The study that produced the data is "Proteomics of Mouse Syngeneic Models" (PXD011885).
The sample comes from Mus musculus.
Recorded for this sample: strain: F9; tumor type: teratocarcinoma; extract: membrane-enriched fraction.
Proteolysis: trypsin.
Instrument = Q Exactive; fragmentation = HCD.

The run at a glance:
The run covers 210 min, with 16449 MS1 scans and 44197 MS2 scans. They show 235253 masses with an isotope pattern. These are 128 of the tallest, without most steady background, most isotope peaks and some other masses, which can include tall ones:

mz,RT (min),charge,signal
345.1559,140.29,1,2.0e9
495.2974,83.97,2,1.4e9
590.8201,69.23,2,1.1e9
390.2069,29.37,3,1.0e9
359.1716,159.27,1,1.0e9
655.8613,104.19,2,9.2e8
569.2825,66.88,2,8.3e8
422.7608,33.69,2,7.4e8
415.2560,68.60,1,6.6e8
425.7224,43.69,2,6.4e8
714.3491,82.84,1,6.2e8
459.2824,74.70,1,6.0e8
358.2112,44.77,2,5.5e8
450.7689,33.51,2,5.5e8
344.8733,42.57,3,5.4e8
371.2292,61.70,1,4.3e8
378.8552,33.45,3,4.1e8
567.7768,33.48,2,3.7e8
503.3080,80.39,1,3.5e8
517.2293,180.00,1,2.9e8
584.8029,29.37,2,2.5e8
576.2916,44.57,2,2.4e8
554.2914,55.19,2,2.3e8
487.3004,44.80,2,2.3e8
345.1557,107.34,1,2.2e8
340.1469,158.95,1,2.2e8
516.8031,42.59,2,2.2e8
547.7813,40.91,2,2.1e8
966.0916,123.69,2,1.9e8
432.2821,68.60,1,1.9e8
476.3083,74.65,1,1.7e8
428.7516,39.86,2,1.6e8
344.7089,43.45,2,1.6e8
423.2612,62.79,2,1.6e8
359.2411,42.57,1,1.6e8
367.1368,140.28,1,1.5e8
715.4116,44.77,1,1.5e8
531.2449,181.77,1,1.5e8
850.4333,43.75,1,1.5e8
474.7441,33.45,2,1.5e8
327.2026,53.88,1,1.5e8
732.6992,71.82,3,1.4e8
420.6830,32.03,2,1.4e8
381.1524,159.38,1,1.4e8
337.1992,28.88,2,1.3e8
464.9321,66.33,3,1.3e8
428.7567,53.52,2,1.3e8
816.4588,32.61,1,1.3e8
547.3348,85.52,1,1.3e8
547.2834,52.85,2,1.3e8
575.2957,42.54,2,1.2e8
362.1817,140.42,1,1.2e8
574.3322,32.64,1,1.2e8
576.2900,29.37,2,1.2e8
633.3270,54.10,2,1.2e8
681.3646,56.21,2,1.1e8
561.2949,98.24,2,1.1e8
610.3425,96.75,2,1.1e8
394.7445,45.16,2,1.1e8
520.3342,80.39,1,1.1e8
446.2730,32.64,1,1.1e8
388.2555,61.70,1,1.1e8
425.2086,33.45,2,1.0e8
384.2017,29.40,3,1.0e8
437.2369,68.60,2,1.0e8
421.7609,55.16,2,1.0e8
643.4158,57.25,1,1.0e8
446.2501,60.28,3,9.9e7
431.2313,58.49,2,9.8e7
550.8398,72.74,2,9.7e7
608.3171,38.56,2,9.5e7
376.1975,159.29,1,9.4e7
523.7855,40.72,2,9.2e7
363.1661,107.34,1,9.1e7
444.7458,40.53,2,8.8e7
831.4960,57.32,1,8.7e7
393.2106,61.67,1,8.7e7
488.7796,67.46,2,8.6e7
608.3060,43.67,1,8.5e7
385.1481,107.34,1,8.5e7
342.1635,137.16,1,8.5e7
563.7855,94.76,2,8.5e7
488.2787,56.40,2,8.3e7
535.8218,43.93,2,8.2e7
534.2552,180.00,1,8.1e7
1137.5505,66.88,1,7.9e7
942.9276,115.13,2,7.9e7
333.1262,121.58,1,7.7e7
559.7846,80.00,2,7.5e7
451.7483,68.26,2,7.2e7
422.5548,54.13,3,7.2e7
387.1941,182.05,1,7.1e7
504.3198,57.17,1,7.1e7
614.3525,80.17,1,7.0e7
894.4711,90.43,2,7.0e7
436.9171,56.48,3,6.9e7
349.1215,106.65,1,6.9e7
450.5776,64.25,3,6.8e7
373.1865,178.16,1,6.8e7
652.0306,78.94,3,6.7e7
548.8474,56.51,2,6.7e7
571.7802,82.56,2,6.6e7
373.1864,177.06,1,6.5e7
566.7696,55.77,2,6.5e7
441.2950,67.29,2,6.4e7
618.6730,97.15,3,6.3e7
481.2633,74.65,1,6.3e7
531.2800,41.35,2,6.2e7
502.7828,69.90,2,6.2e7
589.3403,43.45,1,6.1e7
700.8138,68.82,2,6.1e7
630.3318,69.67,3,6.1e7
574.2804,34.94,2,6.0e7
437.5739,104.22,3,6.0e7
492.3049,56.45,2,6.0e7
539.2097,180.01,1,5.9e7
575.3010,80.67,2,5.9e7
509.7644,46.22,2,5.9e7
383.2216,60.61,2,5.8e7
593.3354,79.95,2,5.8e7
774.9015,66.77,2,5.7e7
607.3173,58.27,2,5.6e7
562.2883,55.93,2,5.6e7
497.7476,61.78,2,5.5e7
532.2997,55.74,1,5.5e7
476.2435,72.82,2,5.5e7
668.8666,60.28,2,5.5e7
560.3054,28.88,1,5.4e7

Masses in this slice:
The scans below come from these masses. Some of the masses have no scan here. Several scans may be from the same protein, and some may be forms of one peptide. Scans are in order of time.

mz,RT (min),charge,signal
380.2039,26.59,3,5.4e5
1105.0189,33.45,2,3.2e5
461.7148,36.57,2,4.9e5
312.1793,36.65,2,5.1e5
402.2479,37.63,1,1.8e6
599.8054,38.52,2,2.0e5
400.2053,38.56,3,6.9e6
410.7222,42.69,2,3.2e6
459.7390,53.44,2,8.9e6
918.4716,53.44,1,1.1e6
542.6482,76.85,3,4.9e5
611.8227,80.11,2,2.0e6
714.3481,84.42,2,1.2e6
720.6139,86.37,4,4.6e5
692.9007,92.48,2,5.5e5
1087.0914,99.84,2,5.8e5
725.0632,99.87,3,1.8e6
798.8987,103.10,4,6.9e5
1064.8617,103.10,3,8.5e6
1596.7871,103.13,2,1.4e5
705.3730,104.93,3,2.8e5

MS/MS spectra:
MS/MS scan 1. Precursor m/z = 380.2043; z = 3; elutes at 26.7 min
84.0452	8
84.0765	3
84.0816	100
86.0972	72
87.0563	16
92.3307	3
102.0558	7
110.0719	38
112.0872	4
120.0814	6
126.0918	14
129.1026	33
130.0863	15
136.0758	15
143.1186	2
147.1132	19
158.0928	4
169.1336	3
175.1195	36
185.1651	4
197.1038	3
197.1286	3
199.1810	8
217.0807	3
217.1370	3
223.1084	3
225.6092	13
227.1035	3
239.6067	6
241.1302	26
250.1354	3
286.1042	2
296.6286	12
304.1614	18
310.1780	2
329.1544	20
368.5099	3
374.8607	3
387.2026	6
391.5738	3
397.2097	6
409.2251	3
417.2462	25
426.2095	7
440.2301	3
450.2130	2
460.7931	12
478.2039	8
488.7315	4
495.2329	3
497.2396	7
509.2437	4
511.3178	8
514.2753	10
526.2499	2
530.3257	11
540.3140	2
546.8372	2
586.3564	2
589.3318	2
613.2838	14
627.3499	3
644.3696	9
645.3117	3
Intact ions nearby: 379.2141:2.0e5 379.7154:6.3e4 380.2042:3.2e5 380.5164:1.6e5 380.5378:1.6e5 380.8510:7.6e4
Annotated peaks:
y1 +R	175.1195
y2 +E	304.1614
y3 +I	417.2462
y4 +L	530.3257
y5 +N	644.3696
b4	495.2329
y1-NH3	158.0928
y5-NH3	627.3499
y8-NH3^2	497.2396
b2-NH3	227.1035
b4-NH3	478.2039
b4-NH3^2	239.6067
b5-NH3^2	296.6286
b7-H2O^2	409.2251
imm(E-H2O)	84.0452
imm(K-NH3)	84.0816
imm(L/I)	86.0972
imm(N)	87.0563
imm(E)	102.0558
imm(H)	110.0719
imm(R-NH3)	112.0872
Best hit: KDNHNLIER, probability 99%

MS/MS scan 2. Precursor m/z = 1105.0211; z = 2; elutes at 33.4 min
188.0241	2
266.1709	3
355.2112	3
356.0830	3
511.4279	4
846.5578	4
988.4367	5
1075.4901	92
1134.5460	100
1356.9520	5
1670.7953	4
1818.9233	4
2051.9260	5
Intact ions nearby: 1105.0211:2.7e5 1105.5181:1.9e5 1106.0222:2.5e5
Annotated peaks:
y8	988.4367
y9 +S	1075.4901
b10	1134.5460
Best hit: YVTRDEVAEASDPESKPC[Carbamidomethyl]R, probability 60%; or anything else, probability 40%

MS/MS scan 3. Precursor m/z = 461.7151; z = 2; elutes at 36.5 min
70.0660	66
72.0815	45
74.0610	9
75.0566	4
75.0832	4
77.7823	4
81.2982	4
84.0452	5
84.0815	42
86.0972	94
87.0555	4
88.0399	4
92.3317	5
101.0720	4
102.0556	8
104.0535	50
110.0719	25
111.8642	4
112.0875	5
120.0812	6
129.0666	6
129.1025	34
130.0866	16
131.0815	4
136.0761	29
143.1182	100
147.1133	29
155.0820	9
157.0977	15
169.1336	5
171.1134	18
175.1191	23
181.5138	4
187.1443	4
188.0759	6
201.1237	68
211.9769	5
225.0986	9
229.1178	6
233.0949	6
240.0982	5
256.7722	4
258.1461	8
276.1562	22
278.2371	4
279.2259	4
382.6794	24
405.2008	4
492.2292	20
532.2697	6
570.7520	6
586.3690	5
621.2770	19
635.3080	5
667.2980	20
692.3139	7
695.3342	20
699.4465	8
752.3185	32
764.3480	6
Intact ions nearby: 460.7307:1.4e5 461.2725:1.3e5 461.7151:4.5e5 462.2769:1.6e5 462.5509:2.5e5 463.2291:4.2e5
Annotated peaks:
y1 +K	147.1133
y2 +E	276.1562
y3 +E	405.2008
y4 +S	492.2292
y5 +E	621.2770
y6 +M	752.3185
b2 +GL	171.1134
y1-H2O	129.1025
y1-NH3	130.0866
y2-H2O	258.1461
a2	143.1182
imm(E-H2O)	84.0452
imm(K-NH3)	84.0815
imm(L/I)	86.0972
imm(E)	102.0556
imm(M)	104.0535
Best hit: GLMESEEK, probability 99%

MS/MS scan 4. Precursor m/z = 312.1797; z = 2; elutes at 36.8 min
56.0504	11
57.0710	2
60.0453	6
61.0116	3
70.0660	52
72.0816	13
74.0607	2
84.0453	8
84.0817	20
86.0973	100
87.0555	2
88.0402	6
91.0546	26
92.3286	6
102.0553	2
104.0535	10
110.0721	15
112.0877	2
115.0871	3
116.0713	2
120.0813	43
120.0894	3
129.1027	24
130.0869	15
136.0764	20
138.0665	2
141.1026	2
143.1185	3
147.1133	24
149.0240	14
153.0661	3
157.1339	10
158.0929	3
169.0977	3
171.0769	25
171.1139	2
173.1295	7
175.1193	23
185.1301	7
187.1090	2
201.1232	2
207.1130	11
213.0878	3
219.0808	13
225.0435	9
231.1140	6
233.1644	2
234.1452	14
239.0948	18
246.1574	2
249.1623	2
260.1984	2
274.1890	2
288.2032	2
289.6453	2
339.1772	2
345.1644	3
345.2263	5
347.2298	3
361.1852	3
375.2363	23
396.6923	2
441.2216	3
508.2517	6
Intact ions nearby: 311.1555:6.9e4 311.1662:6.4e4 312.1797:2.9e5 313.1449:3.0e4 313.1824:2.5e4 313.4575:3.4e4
Annotated peaks: nothing assigned
Best hit: not identified

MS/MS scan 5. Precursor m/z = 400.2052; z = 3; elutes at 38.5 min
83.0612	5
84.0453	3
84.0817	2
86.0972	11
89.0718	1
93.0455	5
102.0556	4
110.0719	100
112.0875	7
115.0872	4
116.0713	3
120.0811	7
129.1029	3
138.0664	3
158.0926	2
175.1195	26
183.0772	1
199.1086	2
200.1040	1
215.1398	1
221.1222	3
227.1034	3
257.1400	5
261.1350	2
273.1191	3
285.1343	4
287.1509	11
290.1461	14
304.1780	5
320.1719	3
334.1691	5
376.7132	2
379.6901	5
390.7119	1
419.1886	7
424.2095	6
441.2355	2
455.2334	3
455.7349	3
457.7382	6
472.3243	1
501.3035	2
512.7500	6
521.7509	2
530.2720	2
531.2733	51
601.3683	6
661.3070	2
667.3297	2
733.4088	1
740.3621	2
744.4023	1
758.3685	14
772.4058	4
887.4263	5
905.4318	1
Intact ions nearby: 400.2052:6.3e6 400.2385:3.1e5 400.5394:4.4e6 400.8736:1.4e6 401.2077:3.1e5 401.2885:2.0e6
Annotated peaks:
y1 +R	175.1195
y2 +D	290.1461
y3 +E	419.1886
y6 +PEL	758.3685
y6^2	379.6901
y7^2 +R	457.7382
y8^2 +F	531.2733
b2 +HF	285.1343
b3 +R	441.2355
b3^2	221.1222
b5 +PE	667.3297
b5^2	334.1691
b6^2 +L	390.7119
b7^2 +E	455.2334
b8^2 +D	512.7500
y1-NH3	158.0926
y2-NH3	273.1191
y6-H2O	740.3621
b3-NH3	424.2095
b4-NH3^2	261.1350
a2	257.1400
internal-PE-CO	199.1086
internal-PE	227.1034
internal-FR	304.1780
internal-FRPE	530.2720
imm(E-H2O)	84.0453
imm(L/I)	86.0972
imm(E)	102.0556
imm(H)	110.0719
imm(R-NH3)	112.0875
imm(F)	120.0811
b7^2+i	455.7349
Best hit: HFRPELEDR, probability 99%

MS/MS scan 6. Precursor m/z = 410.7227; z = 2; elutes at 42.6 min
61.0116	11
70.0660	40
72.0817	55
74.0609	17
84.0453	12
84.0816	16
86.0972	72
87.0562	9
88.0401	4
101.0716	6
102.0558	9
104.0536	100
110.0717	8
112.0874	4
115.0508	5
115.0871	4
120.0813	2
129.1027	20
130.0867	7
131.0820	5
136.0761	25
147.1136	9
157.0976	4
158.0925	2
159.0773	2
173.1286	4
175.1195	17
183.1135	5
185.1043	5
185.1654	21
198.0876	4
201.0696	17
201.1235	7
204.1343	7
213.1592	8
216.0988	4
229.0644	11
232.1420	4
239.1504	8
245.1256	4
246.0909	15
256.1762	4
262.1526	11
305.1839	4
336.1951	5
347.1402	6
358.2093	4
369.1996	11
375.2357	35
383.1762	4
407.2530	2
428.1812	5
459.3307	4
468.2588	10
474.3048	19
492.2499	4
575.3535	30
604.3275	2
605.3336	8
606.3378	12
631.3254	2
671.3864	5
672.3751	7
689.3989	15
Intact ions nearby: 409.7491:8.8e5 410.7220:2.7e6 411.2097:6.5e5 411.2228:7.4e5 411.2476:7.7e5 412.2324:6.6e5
Annotated peaks:
y1 +R	175.1195
y2 +S	262.1526
y3 +L	375.2357
y4 +V	474.3048
y5 +T	575.3535
y6 +N	689.3989
b2 +MN	246.0909
b3 +T	347.1402
y1-NH3	158.0925
y2-NH3	245.1256
y3-NH3	358.2093
y6-H2O	671.3864
y6-NH3	672.3751
y6-H2O^2	336.1951
b2-NH3	229.0644
internal-TV-CO	173.1286
internal-TV-H2O	183.1135
internal-VL-CO	185.1654
internal-NT-H2O	198.0876
internal-TV	201.1235
internal-VL	213.1592
internal-NT	216.0988
imm(V)	72.0817
imm(T)	74.0609
imm(L/I)	86.0972
imm(N)	87.0562
imm(M)	104.0536
imm(R-NH3)	112.0874
Best hit: MNTVLSR, probability 99%

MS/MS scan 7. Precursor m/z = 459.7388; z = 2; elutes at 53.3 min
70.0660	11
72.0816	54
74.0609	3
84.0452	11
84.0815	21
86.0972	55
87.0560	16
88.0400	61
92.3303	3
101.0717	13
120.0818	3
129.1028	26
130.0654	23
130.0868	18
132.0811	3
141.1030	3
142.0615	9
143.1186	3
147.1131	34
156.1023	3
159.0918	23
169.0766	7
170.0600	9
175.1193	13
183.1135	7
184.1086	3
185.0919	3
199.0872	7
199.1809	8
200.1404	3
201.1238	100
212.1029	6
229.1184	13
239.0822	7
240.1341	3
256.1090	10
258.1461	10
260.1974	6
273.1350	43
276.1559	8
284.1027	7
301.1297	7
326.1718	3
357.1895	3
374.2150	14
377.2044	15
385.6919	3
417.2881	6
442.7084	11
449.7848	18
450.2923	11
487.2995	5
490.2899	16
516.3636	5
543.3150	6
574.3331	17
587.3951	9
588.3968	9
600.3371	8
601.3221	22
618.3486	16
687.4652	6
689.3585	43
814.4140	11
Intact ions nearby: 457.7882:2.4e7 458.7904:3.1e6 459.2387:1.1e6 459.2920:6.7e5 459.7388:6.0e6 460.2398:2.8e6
Annotated peaks:
y1 +K	147.1131
y2 +E	276.1559
y3 +T	377.2044
y4 +L	490.2899
y5 +Q	618.3486
b2 +NW	301.1297
y1-H2O	129.1028
y1-NH3	130.0868
y2-H2O	258.1461
y5-H2O	600.3371
y5-NH3	601.3221
b2-NH3	284.1027
a1	87.0560
a2	273.1350
imm(T)	74.0609
imm(E-H2O)	84.0452
imm(K-NH3)	84.0815
imm(L/I)	86.0972
imm(Q)	101.0717
imm(W)	159.0918
Best hit: NWQLTEK, probability 99%

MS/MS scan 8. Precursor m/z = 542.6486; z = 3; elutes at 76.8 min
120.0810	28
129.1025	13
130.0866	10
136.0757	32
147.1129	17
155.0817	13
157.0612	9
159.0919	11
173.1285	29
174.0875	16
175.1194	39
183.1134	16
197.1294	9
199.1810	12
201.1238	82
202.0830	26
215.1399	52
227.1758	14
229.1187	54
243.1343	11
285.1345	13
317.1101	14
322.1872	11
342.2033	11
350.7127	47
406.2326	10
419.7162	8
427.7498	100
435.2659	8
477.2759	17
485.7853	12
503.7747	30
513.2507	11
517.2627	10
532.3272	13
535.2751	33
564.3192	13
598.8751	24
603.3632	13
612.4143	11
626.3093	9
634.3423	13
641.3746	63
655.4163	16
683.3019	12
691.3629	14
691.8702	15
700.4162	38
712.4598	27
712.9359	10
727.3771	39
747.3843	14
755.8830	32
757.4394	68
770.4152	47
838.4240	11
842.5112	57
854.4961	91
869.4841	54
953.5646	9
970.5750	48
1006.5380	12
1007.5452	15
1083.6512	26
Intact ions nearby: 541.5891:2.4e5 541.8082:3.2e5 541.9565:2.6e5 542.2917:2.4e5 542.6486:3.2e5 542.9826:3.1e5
Annotated peaks:
y1 +K	147.1129
y5	612.4143
y7 +TE	842.5112
y8 +Q	970.5750
y8^2	485.7853
y9 +I	1083.6512
y10^2 +L	598.8751
y11^2 +I	655.4163
y12^2 +D	712.9359
b2 +NS	202.0830
b3 +D	317.1101
y1-H2O	129.1025
y1-NH3	130.0866
y8-NH3^2	477.2759
a2	174.0875
Best hit: NSDILIQTELRPVK, probability 99%

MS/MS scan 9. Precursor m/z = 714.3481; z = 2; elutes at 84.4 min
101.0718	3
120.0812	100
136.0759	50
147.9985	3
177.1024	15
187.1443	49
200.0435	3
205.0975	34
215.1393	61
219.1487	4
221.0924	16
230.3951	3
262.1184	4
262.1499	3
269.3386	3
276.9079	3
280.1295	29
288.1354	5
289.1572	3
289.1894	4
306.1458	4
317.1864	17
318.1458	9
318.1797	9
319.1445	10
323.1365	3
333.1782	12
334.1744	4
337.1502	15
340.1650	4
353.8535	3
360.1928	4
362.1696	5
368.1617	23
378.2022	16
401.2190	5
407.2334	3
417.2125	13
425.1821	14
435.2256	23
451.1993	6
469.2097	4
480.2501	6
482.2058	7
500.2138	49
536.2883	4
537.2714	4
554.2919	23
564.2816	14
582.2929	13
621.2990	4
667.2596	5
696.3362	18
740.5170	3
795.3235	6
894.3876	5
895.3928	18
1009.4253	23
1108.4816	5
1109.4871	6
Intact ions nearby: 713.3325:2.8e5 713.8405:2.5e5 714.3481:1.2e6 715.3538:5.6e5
Annotated peaks:
y2 +SR	262.1499
y5 +NC[Carbamidomethyl]M	667.2596
y6 +Q	795.3235
y7 +V	894.3876
y9 +VD	1108.4816
b3 +LGF	318.1797
imm(Q)	101.0718
imm(F)	120.0812
y7+i	895.3928
y9+i	1109.4871
Best hit: LGFVDVQNC[Carbamidomethyl]MSR with an M+2 precursor, probability 75%; or anything else, probability 25%

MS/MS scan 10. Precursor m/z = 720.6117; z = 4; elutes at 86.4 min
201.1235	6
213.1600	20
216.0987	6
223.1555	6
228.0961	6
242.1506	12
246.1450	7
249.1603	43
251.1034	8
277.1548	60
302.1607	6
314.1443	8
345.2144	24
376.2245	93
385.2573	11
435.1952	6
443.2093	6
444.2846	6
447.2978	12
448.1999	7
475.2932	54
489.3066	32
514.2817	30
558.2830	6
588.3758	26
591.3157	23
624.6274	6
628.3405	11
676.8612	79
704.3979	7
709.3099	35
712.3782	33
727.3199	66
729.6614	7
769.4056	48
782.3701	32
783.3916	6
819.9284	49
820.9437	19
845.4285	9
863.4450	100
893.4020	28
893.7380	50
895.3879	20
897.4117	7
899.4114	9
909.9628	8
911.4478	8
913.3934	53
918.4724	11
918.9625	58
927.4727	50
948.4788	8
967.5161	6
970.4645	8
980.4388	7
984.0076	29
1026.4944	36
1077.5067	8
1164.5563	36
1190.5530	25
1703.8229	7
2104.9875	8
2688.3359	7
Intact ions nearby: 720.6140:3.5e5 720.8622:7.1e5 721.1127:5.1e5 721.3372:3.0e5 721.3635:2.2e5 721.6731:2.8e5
Annotated peaks:
y3 +PIR	385.2573
y8^2	514.2817
y10^2 +ID	628.3405
y11^2 +P	676.8612
y12^2 +A	712.3782
y13^2 +N	769.4056
y14^2 +T	819.9284
y15^2 +S	863.4450
y16^2 +Q	927.4727
y17^2 +I	984.0076
b6	727.3199
b7 +W	913.3934
b8 +I	1026.4944
y16-H2O^2	918.4724
y16-NH3^2	918.9625
b6-H2O	709.3099
b7-H2O	895.3879
b7-H2O^2	448.1999
a2	223.1555
internal-TN	216.0987
internal-IQ	242.1506
Best hit: HLC[Carbamidomethyl]TNTWIQSTNAPIDVEEERPIR, probability 90%

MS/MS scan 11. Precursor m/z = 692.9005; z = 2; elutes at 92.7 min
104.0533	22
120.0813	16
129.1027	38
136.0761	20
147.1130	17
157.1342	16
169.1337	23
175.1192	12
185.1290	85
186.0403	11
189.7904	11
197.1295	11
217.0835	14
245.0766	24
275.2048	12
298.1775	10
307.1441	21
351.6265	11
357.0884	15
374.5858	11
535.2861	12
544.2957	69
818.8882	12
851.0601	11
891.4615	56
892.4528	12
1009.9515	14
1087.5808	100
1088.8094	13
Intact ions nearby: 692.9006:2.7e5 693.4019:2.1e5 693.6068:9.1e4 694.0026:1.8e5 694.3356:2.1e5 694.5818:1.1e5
Annotated peaks:
y1 +K	147.1130
y2 +C[Carbamidomethyl]	307.1441
y7	891.4615
y9 +PV	1087.5808
y9^2	544.2957
b2 +IA	185.1290
y1-H2O	129.1027
y9-H2O^2	535.2861
a2	157.1342
internal-PV-CO	169.1337
internal-PV	197.1295
internal-PVT	298.1775
Best hit: IAIPVTQELIC[Carbamidomethyl]K, probability 90%

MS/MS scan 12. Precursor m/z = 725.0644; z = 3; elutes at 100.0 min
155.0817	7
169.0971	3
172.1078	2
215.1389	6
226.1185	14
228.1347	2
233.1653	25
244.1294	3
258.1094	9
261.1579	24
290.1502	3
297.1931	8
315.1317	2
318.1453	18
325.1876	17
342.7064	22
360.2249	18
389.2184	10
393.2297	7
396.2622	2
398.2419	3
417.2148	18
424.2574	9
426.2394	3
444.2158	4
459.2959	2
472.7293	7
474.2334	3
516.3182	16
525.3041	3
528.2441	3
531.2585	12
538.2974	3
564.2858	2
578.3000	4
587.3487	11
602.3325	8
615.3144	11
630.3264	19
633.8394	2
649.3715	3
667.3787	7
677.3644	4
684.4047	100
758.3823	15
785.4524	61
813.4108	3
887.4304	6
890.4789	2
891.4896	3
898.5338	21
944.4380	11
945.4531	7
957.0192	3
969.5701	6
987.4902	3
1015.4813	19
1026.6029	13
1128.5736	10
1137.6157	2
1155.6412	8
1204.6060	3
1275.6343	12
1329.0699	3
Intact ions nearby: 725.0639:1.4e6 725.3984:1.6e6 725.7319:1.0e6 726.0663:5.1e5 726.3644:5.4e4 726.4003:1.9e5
Annotated peaks:
y3 +VNK	360.2249
y4 +V	459.2959
y5 +G	516.3182
y6 +A	587.3487
y7 +P	684.4047
y7^2	342.7064
y8 +T	785.4524
y8^2	393.2297
y9 +I	898.5338
y10 +A	969.5701
y11 +G	1026.6029
y12 +E	1155.6412
y20^2	957.0192
b2 +FL	261.1579
b5 +PGY	578.3000
b6 +V	677.3644
b9 +GGV	890.4789
b12 +QEG	1204.6060
b13 +A	1275.6343
y2-NH3	244.1294
y7-NH3	667.3787
y12-H2O	1137.6157
y13-NH3^2	633.8394
a2	233.1653
a6	649.3715
internal-PG	155.0817
internal-PA	169.0971
internal-IT	215.1389
internal-PAG	226.1185
internal-VQ	228.1347
internal-QE	258.1094
internal-QEG	315.1317
internal-PGY	318.1453
internal-PAGV	325.1876
internal-PGYV	417.2148
internal-PAGVV	424.2574
internal-PGYVG	474.2334
internal-PGYVGG	531.2585
internal-PAGVVN	538.2974
Best hit: FLPGYVGGVQEGAITPAGVVNK, probability 99%

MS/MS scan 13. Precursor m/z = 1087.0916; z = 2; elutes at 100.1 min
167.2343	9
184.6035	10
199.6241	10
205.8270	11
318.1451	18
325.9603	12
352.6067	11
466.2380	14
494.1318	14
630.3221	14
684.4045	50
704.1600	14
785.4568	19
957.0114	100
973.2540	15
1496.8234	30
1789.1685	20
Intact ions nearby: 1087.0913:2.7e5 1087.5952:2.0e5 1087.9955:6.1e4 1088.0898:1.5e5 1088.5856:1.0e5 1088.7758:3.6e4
Same neutral mass as scan 12, at another charge and at about the same time. The peaks in common include scan 12's y7, y8 and y20^2.
Annotated peaks:
y7	684.4045
y8 +T	785.4568
y16	1496.8234
y20^2	957.0114
internal-PGY	318.1451
Best hit: FLPGYVGGVQEGAITPAGVVNK, probability 60%; or anything else, probability 40%

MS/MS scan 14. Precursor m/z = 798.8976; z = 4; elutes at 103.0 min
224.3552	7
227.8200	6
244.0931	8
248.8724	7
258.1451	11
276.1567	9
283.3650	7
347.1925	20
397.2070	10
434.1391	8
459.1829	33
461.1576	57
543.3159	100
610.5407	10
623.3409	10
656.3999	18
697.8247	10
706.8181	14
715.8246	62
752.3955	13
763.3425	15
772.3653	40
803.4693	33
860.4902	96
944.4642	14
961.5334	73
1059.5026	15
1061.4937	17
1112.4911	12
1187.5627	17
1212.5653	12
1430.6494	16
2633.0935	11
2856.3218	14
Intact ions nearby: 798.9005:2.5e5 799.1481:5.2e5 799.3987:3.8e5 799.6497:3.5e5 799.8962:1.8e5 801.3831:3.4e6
Annotated peaks:
y2 +EK	276.1567
y3 +A	347.1925
y5 +PV	543.3159
y6 +L	656.3999
y7 +F	803.4693
y8 +G	860.4902
y9 +T	961.5334
b8	944.4642
b9 +D	1059.5026
b10 +Q	1187.5627
b12 +NE	1430.6494
b12^2	715.8246
b13^2 +L	772.3653
y2-H2O	258.1451
b12-H2O^2	706.8181
internal-DQ	244.0931
internal-PVAE	397.2070
Best hit: TTEELDRVDQNELVSASESQTGFLPVAEK, probability 90%

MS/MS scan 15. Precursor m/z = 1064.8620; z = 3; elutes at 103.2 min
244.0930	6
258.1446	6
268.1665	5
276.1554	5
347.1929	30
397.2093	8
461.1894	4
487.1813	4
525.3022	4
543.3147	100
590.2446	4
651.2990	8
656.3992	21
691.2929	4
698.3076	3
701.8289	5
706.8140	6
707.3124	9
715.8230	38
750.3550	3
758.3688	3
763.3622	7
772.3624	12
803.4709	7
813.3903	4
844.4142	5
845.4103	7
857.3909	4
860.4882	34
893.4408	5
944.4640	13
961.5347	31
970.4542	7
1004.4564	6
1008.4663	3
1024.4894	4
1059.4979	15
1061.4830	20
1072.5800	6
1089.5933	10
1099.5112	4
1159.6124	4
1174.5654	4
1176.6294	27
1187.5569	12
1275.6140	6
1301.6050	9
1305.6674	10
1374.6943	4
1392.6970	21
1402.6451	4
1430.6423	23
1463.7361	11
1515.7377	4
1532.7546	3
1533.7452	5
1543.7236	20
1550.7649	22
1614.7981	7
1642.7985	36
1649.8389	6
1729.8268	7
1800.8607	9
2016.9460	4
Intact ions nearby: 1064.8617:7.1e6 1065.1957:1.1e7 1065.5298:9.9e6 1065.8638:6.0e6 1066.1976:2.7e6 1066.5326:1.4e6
Same neutral mass as scan 14, at another charge and at about the same time. The peaks in common include scan 14's b13^2, y2, y3, y5, y6, y7, y8 and y9.
Annotated peaks:
y2 +EK	276.1554
y3 +A	347.1929
y5 +PV	543.3147
y6 +L	656.3992
y7 +F	803.4709
y8 +G	860.4882
y9 +T	961.5347
y10 +Q	1089.5933
y11 +S	1176.6294
y12 +E	1305.6674
y13 +S	1392.6970
y14 +A	1463.7361
y15 +S	1550.7649
y16 +V	1649.8389
b4	461.1894
b7 +LDR	845.4103
b8 +V	944.4640
b9 +D	1059.4979
b10 +Q	1187.5569
b11 +N	1301.6050
b11^2	651.2990
b12 +E	1430.6423
b12^2	715.8230
b13 +L	1543.7236
b13^2	772.3624
b14 +V	1642.7985
b15 +S	1729.8268
b16 +A	1800.8607
b18 +SE	2016.9460
y2-H2O	258.1446
y5-H2O	525.3022
y10-NH3	1072.5800
y11-NH3	1159.6124
y13-H2O	1374.6943
y15-H2O	1532.7546
y15-NH3	1533.7452
b12-H2O^2	706.8140
b12-NH3^2	707.3124
b13-H2O^2	763.3622
b14-NH3^2	813.3903
a12	1402.6451
a13	1515.7377
a14	1614.7981
internal-DQ	244.0930
internal-PVA	268.1665
internal-PVAE	397.2093
internal-DQNE	487.1813
Best hit: TTEELDRVDQNELVSASESQTGFLPVAEK, probability 99%

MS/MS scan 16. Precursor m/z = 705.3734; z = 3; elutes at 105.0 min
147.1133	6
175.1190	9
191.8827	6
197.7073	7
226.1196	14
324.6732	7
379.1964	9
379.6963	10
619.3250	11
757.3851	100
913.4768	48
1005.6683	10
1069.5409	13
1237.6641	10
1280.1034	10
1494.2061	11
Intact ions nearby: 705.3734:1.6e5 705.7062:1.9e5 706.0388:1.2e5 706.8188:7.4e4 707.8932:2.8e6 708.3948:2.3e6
Annotated peaks:
y1 +R	175.1190
y6	757.3851
y6^2	379.1964
y8 +GV	913.4768
y12	1237.6641
y12^2	619.3250
internal-PAG	226.1196
Best hit: QSVFGASSLPAGVGVPEQLDR, probability 60%; or anything else, probability 40%

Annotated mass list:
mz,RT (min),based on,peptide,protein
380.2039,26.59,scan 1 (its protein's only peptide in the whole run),KDNHNLIER,Tfe3 (or a close relative) (rests on one peptide)
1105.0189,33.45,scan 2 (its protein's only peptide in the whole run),YVTRDEVAEASDPESKPC[Carbamidomethyl]R (uncertain),"Htt, if the peptide is right (rests on one peptide)"
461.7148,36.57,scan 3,GLMESEEK,Itpr3
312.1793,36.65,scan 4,unknown,-
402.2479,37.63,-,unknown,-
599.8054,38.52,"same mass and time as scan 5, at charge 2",HFRPELEDR,Ndufv1
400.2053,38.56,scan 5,HFRPELEDR,Ndufv1
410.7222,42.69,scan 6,MNTVLSR,Spcs3
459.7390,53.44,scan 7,NWQLTEK,Slc7a1
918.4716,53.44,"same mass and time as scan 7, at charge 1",NWQLTEK,Slc7a1
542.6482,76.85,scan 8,NSDILIQTELRPVK,Itpr3
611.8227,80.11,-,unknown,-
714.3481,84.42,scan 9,LGFVDVQNC[Carbamidomethyl]MSR with an M+2 precursor (uncertain),"Itpr3, if the peptide is right"
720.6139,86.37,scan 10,HLC[Carbamidomethyl]TNTWIQSTNAPIDVEEERPIR,Itpr3
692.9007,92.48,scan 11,IAIPVTQELIC[Carbamidomethyl]K,Itpr3
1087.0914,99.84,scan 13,FLPGYVGGVQEGAITPAGVVNK (uncertain),"Dhcr7, if the peptide is right"
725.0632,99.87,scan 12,FLPGYVGGVQEGAITPAGVVNK,Dhcr7
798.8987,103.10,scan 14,TTEELDRVDQNELVSASESQTGFLPVAEK,Slc7a1
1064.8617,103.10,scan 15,TTEELDRVDQNELVSASESQTGFLPVAEK,Slc7a1
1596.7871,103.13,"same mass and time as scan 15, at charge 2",TTEELDRVDQNELVSASESQTGFLPVAEK,Slc7a1
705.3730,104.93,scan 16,QSVFGASSLPAGVGVPEQLDR (uncertain),"Itpr3, if the peptide is right"

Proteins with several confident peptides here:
- Scans 3, 8, 10 and 11: 4 peptides of Inositol 1,4,5-trisphosphate-gated calcium channel ITPR3 (Itpr3, P70227). These scans cover residues 391-414, 643-654, 661-674 and 1653-1660 of its 2670 residues. Scans 9 and 16 may belong here too.
- Scans 7, 14 and 15: 2 peptides of High affinity cationic amino acid transporter 1 (Slc7a1, Q09143). These scans cover residues 216-222 and 439-467 of its 622 residues.